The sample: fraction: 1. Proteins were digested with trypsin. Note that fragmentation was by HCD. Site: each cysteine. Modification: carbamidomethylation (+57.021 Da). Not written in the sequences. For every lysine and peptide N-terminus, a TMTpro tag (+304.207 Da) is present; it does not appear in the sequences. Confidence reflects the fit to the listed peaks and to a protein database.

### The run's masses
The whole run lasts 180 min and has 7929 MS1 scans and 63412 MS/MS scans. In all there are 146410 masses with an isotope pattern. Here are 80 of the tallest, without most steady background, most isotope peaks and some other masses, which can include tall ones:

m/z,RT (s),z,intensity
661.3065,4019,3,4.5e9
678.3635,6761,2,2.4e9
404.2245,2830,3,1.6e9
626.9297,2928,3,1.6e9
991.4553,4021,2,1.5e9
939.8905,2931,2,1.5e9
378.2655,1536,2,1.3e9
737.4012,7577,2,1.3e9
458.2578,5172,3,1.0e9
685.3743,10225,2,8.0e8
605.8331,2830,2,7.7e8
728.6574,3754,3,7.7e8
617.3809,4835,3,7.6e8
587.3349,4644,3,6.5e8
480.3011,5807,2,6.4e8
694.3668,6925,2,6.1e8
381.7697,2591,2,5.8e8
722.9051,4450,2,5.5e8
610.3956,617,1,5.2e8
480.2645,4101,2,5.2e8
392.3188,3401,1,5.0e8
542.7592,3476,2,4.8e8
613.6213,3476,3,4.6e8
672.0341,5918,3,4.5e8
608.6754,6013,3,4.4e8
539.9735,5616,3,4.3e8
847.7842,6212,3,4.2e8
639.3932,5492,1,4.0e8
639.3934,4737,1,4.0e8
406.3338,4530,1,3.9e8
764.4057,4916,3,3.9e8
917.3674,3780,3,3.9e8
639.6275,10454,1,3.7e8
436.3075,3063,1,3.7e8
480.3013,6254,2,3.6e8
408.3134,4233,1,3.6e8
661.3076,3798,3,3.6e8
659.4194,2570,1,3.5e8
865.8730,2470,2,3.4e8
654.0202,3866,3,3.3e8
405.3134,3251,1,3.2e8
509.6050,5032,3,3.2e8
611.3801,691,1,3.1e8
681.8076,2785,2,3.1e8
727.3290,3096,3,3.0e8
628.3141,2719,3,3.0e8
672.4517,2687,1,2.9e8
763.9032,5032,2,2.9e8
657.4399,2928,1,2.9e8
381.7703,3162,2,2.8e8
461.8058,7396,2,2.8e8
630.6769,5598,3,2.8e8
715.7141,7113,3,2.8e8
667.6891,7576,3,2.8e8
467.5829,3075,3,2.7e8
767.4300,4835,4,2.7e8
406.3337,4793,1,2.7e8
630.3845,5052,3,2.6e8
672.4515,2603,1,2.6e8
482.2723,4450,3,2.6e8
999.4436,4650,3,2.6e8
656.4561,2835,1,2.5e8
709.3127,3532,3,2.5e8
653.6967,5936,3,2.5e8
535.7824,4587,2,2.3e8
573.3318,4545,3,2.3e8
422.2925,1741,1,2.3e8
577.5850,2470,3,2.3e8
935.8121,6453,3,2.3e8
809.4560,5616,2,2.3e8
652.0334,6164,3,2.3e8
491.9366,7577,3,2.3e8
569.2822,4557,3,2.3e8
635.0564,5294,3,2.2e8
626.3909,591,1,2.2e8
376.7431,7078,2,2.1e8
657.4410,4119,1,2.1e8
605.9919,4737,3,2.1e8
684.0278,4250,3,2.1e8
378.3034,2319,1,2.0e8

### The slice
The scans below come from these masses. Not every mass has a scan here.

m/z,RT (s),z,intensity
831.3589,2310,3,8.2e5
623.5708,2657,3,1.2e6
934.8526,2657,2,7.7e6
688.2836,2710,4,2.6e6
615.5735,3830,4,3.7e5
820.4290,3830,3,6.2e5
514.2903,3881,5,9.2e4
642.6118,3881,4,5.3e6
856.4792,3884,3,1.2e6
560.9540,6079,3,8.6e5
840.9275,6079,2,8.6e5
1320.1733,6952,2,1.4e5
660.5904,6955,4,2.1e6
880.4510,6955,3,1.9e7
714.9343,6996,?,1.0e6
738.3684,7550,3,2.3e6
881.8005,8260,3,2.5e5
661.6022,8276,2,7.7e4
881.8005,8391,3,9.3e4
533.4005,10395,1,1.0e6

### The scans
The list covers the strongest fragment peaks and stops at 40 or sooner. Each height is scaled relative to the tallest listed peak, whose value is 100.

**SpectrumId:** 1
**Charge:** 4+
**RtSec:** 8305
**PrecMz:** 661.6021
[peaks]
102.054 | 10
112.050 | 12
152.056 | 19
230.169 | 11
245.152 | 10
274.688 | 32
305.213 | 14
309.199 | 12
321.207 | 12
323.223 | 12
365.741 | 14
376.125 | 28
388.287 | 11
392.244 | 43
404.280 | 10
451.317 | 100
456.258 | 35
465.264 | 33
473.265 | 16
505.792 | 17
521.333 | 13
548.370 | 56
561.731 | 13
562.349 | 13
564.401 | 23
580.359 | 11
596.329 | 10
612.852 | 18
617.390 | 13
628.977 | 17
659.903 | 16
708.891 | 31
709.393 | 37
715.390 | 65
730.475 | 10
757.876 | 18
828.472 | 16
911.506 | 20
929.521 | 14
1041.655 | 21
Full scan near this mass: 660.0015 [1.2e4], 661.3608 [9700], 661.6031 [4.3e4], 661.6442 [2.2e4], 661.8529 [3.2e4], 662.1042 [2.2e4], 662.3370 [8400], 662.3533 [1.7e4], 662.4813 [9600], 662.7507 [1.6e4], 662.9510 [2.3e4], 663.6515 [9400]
Candidates, best first:
1. SPPEITVTPPT[Phospho]PTLLS[Phospho]PK: 80%
2. SPPEITVT[Phospho]PPTPTLLS[Phospho]PK: 15%
Same sequence; the site is what is uncertain.
Peak labels for the leading candidate:
102.054 E immonium
274.688 y2^2
305.213 intact tag
309.199 y3-H3PO4^2
365.741 y4-H3PO4^2
376.125 int(PPT[Phospho])
392.244 b1
451.317 y1
521.333 y7-H3PO4^2
548.370 y2
617.390 y3-H3PO4
708.891 y10-H3PO4^2
709.393 y10-H3PO4^2 13C
715.390 b4
730.475 y4-H3PO4
757.876 y10^2
828.472 b5
911.506 b6-H2O
929.521 b6
1041.655 y7-H3PO4

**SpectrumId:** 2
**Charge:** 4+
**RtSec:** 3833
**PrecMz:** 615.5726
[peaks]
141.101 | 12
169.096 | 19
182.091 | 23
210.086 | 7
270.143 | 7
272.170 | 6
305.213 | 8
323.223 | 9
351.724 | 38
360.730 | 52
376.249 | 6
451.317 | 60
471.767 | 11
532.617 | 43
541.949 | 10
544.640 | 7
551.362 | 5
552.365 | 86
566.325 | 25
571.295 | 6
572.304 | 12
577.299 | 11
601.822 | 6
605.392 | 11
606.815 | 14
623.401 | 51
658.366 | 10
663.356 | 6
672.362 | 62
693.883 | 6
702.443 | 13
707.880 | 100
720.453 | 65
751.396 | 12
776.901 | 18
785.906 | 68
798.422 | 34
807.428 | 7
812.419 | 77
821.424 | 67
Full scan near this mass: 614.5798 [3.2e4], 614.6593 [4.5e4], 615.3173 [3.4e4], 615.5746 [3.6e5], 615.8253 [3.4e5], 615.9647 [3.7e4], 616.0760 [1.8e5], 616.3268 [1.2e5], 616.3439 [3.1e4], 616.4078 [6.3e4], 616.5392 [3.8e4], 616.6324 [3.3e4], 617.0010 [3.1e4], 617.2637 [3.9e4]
Candidates, best first:
1. ATPRPDSNSLASS[Phospho]APATK: 90%
2. ATPRPDSNSLAS[Phospho]SAPATK: 5%
Same sequence; the site is what is uncertain.
Peak labels for the leading candidate:
141.101 int(AP-CO)
169.096 int(AP)
270.143 int(PAT)
305.213 intact tag
351.724 y4-H2O^2
360.730 y4^2
376.249 b1
451.317 y1
471.767 b6^2
552.365 y2
572.304 b8^2
605.392 y3-H2O
606.815 b9-H2O^2
623.401 y3
663.356 b10-H2O^2
672.362 b10^2
702.443 y4-H2O
707.880 b11^2
720.453 y4
751.396 b12^2
785.906 b13-H3PO4^2
821.424 b14-H3PO4^2

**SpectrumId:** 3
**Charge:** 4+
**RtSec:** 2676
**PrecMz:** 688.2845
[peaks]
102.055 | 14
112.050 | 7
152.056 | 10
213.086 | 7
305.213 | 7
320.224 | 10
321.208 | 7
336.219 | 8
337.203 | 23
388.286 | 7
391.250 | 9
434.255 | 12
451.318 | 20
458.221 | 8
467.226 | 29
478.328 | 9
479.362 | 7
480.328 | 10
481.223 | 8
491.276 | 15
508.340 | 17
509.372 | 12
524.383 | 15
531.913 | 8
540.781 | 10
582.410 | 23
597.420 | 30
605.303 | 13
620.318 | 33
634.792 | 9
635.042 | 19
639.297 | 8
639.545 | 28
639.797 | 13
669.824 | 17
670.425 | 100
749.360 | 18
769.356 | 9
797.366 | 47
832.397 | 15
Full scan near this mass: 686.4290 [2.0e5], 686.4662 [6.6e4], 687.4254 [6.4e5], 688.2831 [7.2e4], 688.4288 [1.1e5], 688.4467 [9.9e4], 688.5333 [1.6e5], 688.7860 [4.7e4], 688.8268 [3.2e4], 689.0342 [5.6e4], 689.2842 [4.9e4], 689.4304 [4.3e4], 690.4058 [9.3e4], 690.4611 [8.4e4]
Candidates, best first:
1. EGEET[Phospho]EGS[Phospho]EEEDRENDK: 98%
Peak labels:
102.055 E immonium
305.213 intact tag
434.255 b1
451.318 y1
491.276 b2
540.781 y6^2
605.303 y7^2
620.318 b3
669.824 y8^2
749.360 b4
797.366 y11-H3PO4^2
832.397 b5-H3PO4

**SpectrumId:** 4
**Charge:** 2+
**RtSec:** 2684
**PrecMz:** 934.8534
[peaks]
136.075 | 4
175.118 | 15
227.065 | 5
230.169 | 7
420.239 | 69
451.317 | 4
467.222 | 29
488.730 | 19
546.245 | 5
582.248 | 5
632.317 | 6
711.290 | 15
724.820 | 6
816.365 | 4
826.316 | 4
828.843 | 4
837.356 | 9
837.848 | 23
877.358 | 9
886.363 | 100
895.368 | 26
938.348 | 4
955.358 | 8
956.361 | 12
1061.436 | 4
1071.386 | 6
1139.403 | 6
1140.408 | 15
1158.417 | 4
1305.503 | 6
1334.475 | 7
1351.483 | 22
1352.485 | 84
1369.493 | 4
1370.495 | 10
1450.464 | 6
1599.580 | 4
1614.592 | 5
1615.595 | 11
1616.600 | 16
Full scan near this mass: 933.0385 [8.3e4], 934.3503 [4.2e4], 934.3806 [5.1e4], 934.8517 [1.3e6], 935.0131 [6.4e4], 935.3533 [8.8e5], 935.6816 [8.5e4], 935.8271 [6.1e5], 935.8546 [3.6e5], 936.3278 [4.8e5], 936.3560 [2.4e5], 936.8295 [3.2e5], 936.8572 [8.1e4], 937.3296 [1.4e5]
Candidates, best first:
1. DPDS[Phospho]DEDEDYER: 99%
Peak labels:
136.075 Y immonium
175.118 y1
420.239 b1
467.222 y3
582.248 y4
632.317 b3
711.290 y5
816.365 b5-H3PO4
826.316 y6
955.358 y7
1139.403 y9-H3PO4
1140.408 b7-H2O
1158.417 b7
1351.483 y11-H3PO4

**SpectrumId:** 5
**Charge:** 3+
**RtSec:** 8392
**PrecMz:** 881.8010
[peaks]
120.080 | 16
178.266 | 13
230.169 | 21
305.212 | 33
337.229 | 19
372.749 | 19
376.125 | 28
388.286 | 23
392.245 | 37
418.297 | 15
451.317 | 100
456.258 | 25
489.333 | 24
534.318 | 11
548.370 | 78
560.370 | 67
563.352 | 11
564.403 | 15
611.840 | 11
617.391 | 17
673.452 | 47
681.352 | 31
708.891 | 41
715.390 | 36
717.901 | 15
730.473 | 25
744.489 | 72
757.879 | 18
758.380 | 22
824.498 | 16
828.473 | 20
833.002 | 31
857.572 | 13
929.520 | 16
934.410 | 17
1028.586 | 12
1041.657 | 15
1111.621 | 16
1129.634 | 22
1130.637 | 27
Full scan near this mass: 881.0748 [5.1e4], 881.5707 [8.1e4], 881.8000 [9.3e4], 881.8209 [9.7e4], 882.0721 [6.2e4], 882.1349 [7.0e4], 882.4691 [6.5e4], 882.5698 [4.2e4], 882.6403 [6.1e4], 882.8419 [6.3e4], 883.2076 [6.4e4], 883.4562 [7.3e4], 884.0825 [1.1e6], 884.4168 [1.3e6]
Candidates, best first:
1. SPPEITVTPPT[Phospho]PTLLS[Phospho]PK: 98%
Peak labels:
305.212 intact tag
376.125 int(PPT[Phospho])
392.245 b1
451.317 y1
548.370 y2
611.840 y8-H3PO4^2
617.391 y3-H3PO4
708.891 y10-H3PO4^2
715.390 b4
730.473 y4-H3PO4
757.879 y10^2
758.380 y10^2 13C
828.473 b5
929.520 b6
1028.586 b7
1041.657 y7-H3PO4
1111.621 b8-H2O
1129.634 b8
1130.637 b8 13C

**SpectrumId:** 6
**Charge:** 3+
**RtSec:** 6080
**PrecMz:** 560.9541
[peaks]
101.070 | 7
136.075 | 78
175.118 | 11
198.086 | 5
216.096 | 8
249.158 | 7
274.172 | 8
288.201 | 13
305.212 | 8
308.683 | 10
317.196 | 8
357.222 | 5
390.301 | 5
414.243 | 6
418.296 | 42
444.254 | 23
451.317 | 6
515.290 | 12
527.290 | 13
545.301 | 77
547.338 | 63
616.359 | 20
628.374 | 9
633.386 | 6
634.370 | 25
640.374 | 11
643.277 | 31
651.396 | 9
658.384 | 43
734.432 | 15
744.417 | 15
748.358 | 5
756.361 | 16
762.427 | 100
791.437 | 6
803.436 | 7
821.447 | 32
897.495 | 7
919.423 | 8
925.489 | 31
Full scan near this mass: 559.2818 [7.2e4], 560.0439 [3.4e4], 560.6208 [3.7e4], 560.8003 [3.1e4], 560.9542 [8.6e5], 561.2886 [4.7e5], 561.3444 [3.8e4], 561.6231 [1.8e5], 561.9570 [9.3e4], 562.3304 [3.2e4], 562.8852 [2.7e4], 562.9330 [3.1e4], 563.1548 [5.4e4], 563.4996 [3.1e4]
Candidates, best first:
1. LESQYLTSS[Phospho]LR: 95%
Peak labels:
101.070 Q immonium
136.075 Y immonium
175.118 y1
198.086 int(SQ-H2O)
216.096 int(SQ)
288.201 y2
305.212 intact tag
357.222 y3-H3PO4
390.301 a1
418.296 b1
444.254 y4-H3PO4
545.301 y5-H3PO4
547.338 b2
616.359 b3-H2O
634.370 b3
643.277 y5
658.384 y6-H3PO4
734.432 a4
744.417 b4-H2O
756.361 y6
762.427 b4
821.447 y7-H3PO4
897.495 a5
919.423 y7
925.489 b5

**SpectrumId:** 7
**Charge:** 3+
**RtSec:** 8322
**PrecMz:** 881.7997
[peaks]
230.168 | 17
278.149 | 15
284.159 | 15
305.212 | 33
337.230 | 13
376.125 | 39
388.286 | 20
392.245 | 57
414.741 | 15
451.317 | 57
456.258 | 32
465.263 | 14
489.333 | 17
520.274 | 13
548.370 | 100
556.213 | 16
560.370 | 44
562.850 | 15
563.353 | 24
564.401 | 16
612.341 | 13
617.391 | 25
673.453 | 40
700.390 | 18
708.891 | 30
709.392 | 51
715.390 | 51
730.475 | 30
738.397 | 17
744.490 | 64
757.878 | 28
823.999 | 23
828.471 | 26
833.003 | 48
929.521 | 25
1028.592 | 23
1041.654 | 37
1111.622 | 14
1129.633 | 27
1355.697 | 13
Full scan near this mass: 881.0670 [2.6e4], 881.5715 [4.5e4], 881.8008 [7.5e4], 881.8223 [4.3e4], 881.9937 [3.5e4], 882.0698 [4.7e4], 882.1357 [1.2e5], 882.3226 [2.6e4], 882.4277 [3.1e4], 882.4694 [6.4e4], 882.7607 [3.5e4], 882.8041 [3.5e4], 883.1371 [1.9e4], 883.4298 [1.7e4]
The same precursor as scan 5. Shared peaks include scan 5's b4, b5, b6, b7, b8, y1, y2 and y10^2.
Candidates, best first:
1. SPPEITVTPPT[Phospho]PTLLS[Phospho]PK: 95%
Peak labels:
305.212 intact tag
376.125 int(PPT[Phospho])
392.245 b1
451.317 y1
548.370 y2
617.391 y3-H3PO4
708.891 y10-H3PO4^2
709.392 y10-H3PO4^2 13C
715.390 b4
730.475 y4-H3PO4
757.878 y10^2
828.471 b5
929.521 b6
1028.592 b7
1041.654 y7-H3PO4
1111.622 b8-H2O
1129.633 b8

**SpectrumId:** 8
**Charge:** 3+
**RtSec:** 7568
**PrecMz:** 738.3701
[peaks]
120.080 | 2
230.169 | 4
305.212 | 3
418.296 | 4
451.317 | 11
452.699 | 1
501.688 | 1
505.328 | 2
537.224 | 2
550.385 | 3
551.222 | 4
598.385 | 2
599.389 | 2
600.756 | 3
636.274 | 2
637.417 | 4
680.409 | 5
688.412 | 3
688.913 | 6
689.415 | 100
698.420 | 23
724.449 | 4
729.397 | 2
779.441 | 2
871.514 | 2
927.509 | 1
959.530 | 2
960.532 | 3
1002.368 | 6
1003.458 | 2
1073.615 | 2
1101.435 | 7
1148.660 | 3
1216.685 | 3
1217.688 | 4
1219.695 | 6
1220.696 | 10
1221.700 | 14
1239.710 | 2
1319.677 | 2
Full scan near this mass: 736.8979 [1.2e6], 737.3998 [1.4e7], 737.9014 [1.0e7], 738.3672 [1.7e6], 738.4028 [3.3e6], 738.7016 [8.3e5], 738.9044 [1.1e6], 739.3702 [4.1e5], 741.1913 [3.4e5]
Candidates, best first:
1. NS[Phospho]EDDGVVAAFSSVK: 80%
Peak labels:
120.080 F immonium
305.212 intact tag
451.317 y1
550.385 y2
637.417 y3
724.449 y4
871.514 y5
1002.368 b6
1003.458 b7-H3PO4
1101.435 b7

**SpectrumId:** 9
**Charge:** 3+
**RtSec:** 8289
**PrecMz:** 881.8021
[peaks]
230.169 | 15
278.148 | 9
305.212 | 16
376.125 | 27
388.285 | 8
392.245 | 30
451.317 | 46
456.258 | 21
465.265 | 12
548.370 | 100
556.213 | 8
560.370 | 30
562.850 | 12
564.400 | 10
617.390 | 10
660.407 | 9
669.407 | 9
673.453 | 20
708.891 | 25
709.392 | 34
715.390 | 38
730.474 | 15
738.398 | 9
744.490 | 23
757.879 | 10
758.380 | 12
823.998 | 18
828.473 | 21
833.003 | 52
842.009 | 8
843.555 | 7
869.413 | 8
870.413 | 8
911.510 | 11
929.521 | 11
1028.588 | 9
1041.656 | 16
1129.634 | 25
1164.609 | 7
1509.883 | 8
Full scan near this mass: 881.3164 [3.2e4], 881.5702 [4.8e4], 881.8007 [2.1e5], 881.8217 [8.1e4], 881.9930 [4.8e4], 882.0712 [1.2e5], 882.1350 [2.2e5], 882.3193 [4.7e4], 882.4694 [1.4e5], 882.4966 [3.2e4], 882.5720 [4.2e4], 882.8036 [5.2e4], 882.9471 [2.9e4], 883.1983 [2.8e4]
The same precursor as scan 5, but 2 min earlier. Shared peaks include scan 5's b4, b5, b6, b7, b8, y1, y2 and y10^2.
Candidates, best first:
1. SPPEITVTPPT[Phospho]PTLLS[Phospho]PK: 95%
Peak labels:
305.212 intact tag
376.125 int(PPT[Phospho])
392.245 b1
451.317 y1
548.370 y2
617.390 y3-H3PO4
708.891 y10-H3PO4^2
709.392 y10-H3PO4^2 13C
715.390 b4
730.474 y4-H3PO4
757.879 y10^2
758.380 y10^2 13C
828.473 b5
843.555 y5-H3PO4
911.510 b6-H2O
929.521 b6
1028.588 b7
1041.656 y7-H3PO4
1129.634 b8

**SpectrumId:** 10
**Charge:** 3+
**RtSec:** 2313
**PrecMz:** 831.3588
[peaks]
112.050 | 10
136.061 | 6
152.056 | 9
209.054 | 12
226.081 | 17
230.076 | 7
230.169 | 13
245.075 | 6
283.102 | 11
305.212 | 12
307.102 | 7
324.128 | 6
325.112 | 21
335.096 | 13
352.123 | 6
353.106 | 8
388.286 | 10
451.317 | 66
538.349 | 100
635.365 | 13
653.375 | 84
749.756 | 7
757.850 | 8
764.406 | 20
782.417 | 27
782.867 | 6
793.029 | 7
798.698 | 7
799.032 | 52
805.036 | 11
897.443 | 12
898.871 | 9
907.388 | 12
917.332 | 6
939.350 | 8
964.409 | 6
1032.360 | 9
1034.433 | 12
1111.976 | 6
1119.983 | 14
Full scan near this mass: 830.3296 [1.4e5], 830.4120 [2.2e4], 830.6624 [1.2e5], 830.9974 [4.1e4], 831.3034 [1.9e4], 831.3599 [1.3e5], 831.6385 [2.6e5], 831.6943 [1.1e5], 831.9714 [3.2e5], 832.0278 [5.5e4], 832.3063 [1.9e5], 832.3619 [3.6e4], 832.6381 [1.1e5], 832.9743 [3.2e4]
Candidates, best first:
1. GSNDSDRYS[Phospho]DNDEDSK: 35%
2. GSNDS[Phospho]DRYSDNDEDSK: 25%
3. GS[Phospho]NDSDRYSDNDEDSK: 20%
Same sequence; the site is what is uncertain.
Peak labels for the leading candidate:
230.076 int(ND)
245.075 int(DE)
305.212 intact tag
451.317 y1
538.349 y2
635.365 y3-H2O
653.375 y3
757.850 y10-H3PO4^2
764.406 y4-H2O
782.417 y4
798.698 prec-H3PO4^3
897.443 y5
898.871 y12-H2O^2

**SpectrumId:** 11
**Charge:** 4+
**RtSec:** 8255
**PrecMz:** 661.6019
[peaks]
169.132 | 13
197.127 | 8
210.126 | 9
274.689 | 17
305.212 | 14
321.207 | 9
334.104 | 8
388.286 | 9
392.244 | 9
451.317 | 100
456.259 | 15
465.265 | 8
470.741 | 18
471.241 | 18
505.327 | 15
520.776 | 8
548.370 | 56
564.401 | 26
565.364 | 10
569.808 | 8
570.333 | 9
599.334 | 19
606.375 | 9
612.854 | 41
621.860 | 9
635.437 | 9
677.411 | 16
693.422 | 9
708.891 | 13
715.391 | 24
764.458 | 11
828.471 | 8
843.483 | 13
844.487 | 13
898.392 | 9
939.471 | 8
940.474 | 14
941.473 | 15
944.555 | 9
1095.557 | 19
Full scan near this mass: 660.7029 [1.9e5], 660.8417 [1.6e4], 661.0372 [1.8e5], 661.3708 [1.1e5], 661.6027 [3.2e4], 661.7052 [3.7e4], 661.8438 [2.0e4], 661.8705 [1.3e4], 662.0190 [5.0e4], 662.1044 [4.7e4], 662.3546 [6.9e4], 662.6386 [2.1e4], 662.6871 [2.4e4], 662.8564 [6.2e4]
Candidates, best first:
1. SPPEITVTPPT[Phospho]PTLLS[Phospho]PK: 30%
2. SPPEITVTPPTPT[Phospho]LLS[Phospho]PK: 15%
3. SPPEITVT[Phospho]PPT[Phospho]PTLLSPK: 10%
4. SPPEITVTPPT[Phospho]PT[Phospho]LLSPK: 5%
Same sequence; the site is what is uncertain.
Peak labels for the leading candidate:
274.689 y2^2
305.212 intact tag
392.244 b1
451.317 y1
548.370 y2
708.891 y10-H3PO4^2
715.391 b4
828.471 b5

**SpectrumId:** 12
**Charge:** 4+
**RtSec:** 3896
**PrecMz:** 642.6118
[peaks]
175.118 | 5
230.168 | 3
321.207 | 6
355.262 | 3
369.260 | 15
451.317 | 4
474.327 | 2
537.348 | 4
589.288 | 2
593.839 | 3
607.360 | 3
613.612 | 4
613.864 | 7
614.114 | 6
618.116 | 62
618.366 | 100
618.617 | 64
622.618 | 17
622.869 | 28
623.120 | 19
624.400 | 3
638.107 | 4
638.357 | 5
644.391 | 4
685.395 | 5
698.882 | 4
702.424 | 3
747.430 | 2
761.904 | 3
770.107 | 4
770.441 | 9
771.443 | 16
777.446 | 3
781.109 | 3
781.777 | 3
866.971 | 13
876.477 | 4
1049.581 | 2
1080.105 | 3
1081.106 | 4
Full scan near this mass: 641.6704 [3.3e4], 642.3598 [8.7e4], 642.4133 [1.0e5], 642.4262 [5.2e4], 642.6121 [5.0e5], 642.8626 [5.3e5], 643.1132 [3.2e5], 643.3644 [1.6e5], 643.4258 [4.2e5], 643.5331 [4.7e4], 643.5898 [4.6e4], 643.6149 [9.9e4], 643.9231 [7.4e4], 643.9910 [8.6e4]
Candidates, best first:
1. KPLGS[Phospho]STAAPQRPIATQR: 85%
Peak labels:
175.118 y1
369.260 b1^2
474.327 b3^2
537.348 b5-H3PO4^2
618.116 prec-H3PO4^4
618.366 prec-H3PO4^4 13C
618.617 prec-H3PO4^4 13C2
638.107 prec-H2O^4
638.357 prec-NH3^4
685.395 y6
698.882 y13^2
702.424 b9-H3PO4^2
761.904 y15-H3PO4^2
866.971 y17-H3PO4^2
1049.581 y9-NH3

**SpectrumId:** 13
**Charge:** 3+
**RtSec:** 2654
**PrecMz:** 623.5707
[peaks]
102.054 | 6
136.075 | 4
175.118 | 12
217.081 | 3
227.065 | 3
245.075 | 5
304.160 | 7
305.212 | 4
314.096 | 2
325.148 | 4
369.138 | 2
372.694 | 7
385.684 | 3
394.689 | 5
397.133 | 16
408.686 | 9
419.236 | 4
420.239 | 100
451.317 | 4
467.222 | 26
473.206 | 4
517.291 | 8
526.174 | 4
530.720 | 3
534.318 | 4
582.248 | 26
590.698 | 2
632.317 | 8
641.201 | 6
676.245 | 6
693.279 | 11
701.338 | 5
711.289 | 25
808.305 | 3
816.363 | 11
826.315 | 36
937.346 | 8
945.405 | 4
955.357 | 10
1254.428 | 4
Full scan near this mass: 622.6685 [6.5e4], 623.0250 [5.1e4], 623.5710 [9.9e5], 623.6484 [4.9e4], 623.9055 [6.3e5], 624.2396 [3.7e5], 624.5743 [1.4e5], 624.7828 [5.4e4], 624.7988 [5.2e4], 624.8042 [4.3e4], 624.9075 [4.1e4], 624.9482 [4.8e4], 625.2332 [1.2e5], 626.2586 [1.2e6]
The same neutral mass as scan 4, at another charge and at about the same time. Recurring here: that scan's b1, b3, y1, y3, y4, y5, y6 and y7.
Candidates, best first:
1. DPDS[Phospho]DEDEDYER: 99%
Peak labels:
102.054 E immonium
136.075 Y immonium
175.118 y1
217.081 int(DE-CO)
227.065 int(DE-H2O)
245.075 int(DE)
304.160 y2
305.212 intact tag
420.239 b1
467.222 y3
517.291 b2
582.248 y4
632.317 b3
676.245 y11-H3PO4^2
693.279 y5-H2O
701.338 b4-H3PO4
711.289 y5
808.305 y6-H2O
816.363 b5-H3PO4
826.315 y6
937.346 y7-H2O
945.405 b6-H3PO4
955.357 y7
1254.428 y10-H3PO4

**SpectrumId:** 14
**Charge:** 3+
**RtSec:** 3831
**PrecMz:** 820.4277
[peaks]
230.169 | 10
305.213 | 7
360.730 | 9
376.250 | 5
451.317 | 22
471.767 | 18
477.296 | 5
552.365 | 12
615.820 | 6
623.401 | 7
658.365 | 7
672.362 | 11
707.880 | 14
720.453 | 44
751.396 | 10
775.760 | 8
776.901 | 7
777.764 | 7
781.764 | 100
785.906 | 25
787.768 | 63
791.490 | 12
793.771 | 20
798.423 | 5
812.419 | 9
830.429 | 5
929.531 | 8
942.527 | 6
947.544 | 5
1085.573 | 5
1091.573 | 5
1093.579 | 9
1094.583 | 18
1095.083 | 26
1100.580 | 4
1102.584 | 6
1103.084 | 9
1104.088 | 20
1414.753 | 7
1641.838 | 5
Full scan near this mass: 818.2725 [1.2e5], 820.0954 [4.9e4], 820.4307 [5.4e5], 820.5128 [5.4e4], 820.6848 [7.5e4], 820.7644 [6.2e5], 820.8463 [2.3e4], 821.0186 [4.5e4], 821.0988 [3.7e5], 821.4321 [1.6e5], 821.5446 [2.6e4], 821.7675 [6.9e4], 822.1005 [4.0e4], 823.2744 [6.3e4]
The same neutral mass as scan 2, at another charge and at about the same time. Shared peaks include scan 2's b10^2, b11^2, b12^2, y1, y2, y3, y4 and y4^2.
Candidates, best first:
1. ATPRPDSNSLASS[Phospho]APATK: 95%
Peak labels:
305.213 intact tag
360.730 y4^2
376.250 b1
451.317 y1
471.767 b6^2
477.296 b2
552.365 y2
615.820 b9^2
623.401 y3
672.362 b10^2
707.880 b11^2
720.453 y4
751.396 b12^2
785.906 b13-H3PO4^2
787.768 prec-H3PO4^3
791.490 y5
942.527 b6
947.544 y7-H3PO4
1414.753 b11
1641.838 b14-H3PO4

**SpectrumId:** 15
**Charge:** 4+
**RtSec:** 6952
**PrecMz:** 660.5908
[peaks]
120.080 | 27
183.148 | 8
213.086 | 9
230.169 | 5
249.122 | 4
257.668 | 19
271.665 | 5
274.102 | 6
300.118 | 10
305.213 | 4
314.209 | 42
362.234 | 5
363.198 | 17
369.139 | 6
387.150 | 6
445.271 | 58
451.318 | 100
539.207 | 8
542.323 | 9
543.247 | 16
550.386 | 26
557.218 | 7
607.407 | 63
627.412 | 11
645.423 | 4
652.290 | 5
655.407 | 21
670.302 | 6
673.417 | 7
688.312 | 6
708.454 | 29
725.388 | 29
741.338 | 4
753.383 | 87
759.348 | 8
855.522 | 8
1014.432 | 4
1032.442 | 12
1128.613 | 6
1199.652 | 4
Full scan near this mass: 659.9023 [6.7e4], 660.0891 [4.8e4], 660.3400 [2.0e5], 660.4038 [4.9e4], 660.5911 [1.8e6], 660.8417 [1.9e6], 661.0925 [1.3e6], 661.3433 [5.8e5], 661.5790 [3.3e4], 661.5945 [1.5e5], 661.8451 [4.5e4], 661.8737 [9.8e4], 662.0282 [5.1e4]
Candidates, best first:
1. GT[Phospho]PIPDSSSTLASGEFTGVK: 99%
Peak labels:
120.080 F immonium
213.086 int(PD)
249.122 int(FT)
274.102 int(SGE)
300.118 int(PDS)
305.213 intact tag
362.234 b1
387.150 int(PDSS)
445.271 b2-H3PO4
451.318 y1
542.323 b3-H3PO4
543.247 b2
550.386 y2
607.407 y3
655.407 b4-H3PO4
708.454 y4
725.388 a4
753.383 b4
855.522 y5
1128.613 y8
1199.652 y9

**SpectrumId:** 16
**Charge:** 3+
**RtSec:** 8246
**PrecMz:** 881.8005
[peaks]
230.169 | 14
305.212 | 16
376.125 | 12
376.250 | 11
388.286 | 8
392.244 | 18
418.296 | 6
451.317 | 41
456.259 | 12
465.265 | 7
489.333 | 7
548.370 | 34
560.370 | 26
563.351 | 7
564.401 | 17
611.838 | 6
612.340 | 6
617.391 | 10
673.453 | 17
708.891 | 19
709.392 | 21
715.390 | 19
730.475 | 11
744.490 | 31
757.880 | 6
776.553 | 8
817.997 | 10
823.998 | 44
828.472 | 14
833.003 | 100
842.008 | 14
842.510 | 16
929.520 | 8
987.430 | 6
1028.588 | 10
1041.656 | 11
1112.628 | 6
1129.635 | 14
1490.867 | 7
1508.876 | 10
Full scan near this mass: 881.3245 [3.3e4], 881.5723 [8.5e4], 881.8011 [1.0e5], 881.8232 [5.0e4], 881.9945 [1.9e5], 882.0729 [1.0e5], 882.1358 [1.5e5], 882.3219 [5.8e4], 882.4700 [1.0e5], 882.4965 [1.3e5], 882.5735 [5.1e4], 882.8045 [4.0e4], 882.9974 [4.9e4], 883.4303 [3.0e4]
The same precursor as scan 5, but 2 min earlier. Shared peaks include that scan's b4, b5, b6, b7, b8, y1, y2 and y10^2.
Candidates, best first:
1. SPPEITVTPPT[Phospho]PTLLS[Phospho]PK: 98%
Peak labels:
305.212 intact tag
376.125 int(PPT[Phospho])
392.244 b1
451.317 y1
548.370 y2
611.838 y8-H3PO4^2
612.340 y8-H3PO4^2 13C
617.391 y3-H3PO4
708.891 y10-H3PO4^2
709.392 y10-H3PO4^2 13C
715.390 b4
730.475 y4-H3PO4
757.880 y10^2
828.472 b5
929.520 b6
1028.588 b7
1041.656 y7-H3PO4
1129.635 b8

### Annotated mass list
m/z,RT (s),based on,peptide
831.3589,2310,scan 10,GSNDSDRYS[Phospho]DNDEDSK (site uncertain)
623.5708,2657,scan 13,DPDS[Phospho]DEDEDYER
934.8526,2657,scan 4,DPDS[Phospho]DEDEDYER
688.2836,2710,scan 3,EGEET[Phospho]EGS[Phospho]EEEDRENDK
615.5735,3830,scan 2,ATPRPDSNSLASS[Phospho]APATK (site uncertain)
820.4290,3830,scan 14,ATPRPDSNSLASS[Phospho]APATK
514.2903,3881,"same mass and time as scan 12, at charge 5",KPLGS[Phospho]STAAPQRPIATQR
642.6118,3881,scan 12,KPLGS[Phospho]STAAPQRPIATQR
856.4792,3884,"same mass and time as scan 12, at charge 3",KPLGS[Phospho]STAAPQRPIATQR
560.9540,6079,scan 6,LESQYLTSS[Phospho]LR
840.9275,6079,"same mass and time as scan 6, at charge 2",LESQYLTSS[Phospho]LR
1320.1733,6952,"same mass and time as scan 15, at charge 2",GT[Phospho]PIPDSSSTLASGEFTGVK
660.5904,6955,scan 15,GT[Phospho]PIPDSSSTLASGEFTGVK
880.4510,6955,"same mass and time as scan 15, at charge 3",GT[Phospho]PIPDSSSTLASGEFTGVK
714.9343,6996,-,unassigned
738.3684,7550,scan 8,NS[Phospho]EDDGVVAAFSSVK (uncertain)
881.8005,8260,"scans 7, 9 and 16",SPPEITVTPPT[Phospho]PTLLS[Phospho]PK
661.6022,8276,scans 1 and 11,SPPEITVTPPT[Phospho]PTLLS[Phospho]PK (site uncertain)
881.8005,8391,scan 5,SPPEITVTPPT[Phospho]PTLLS[Phospho]PK
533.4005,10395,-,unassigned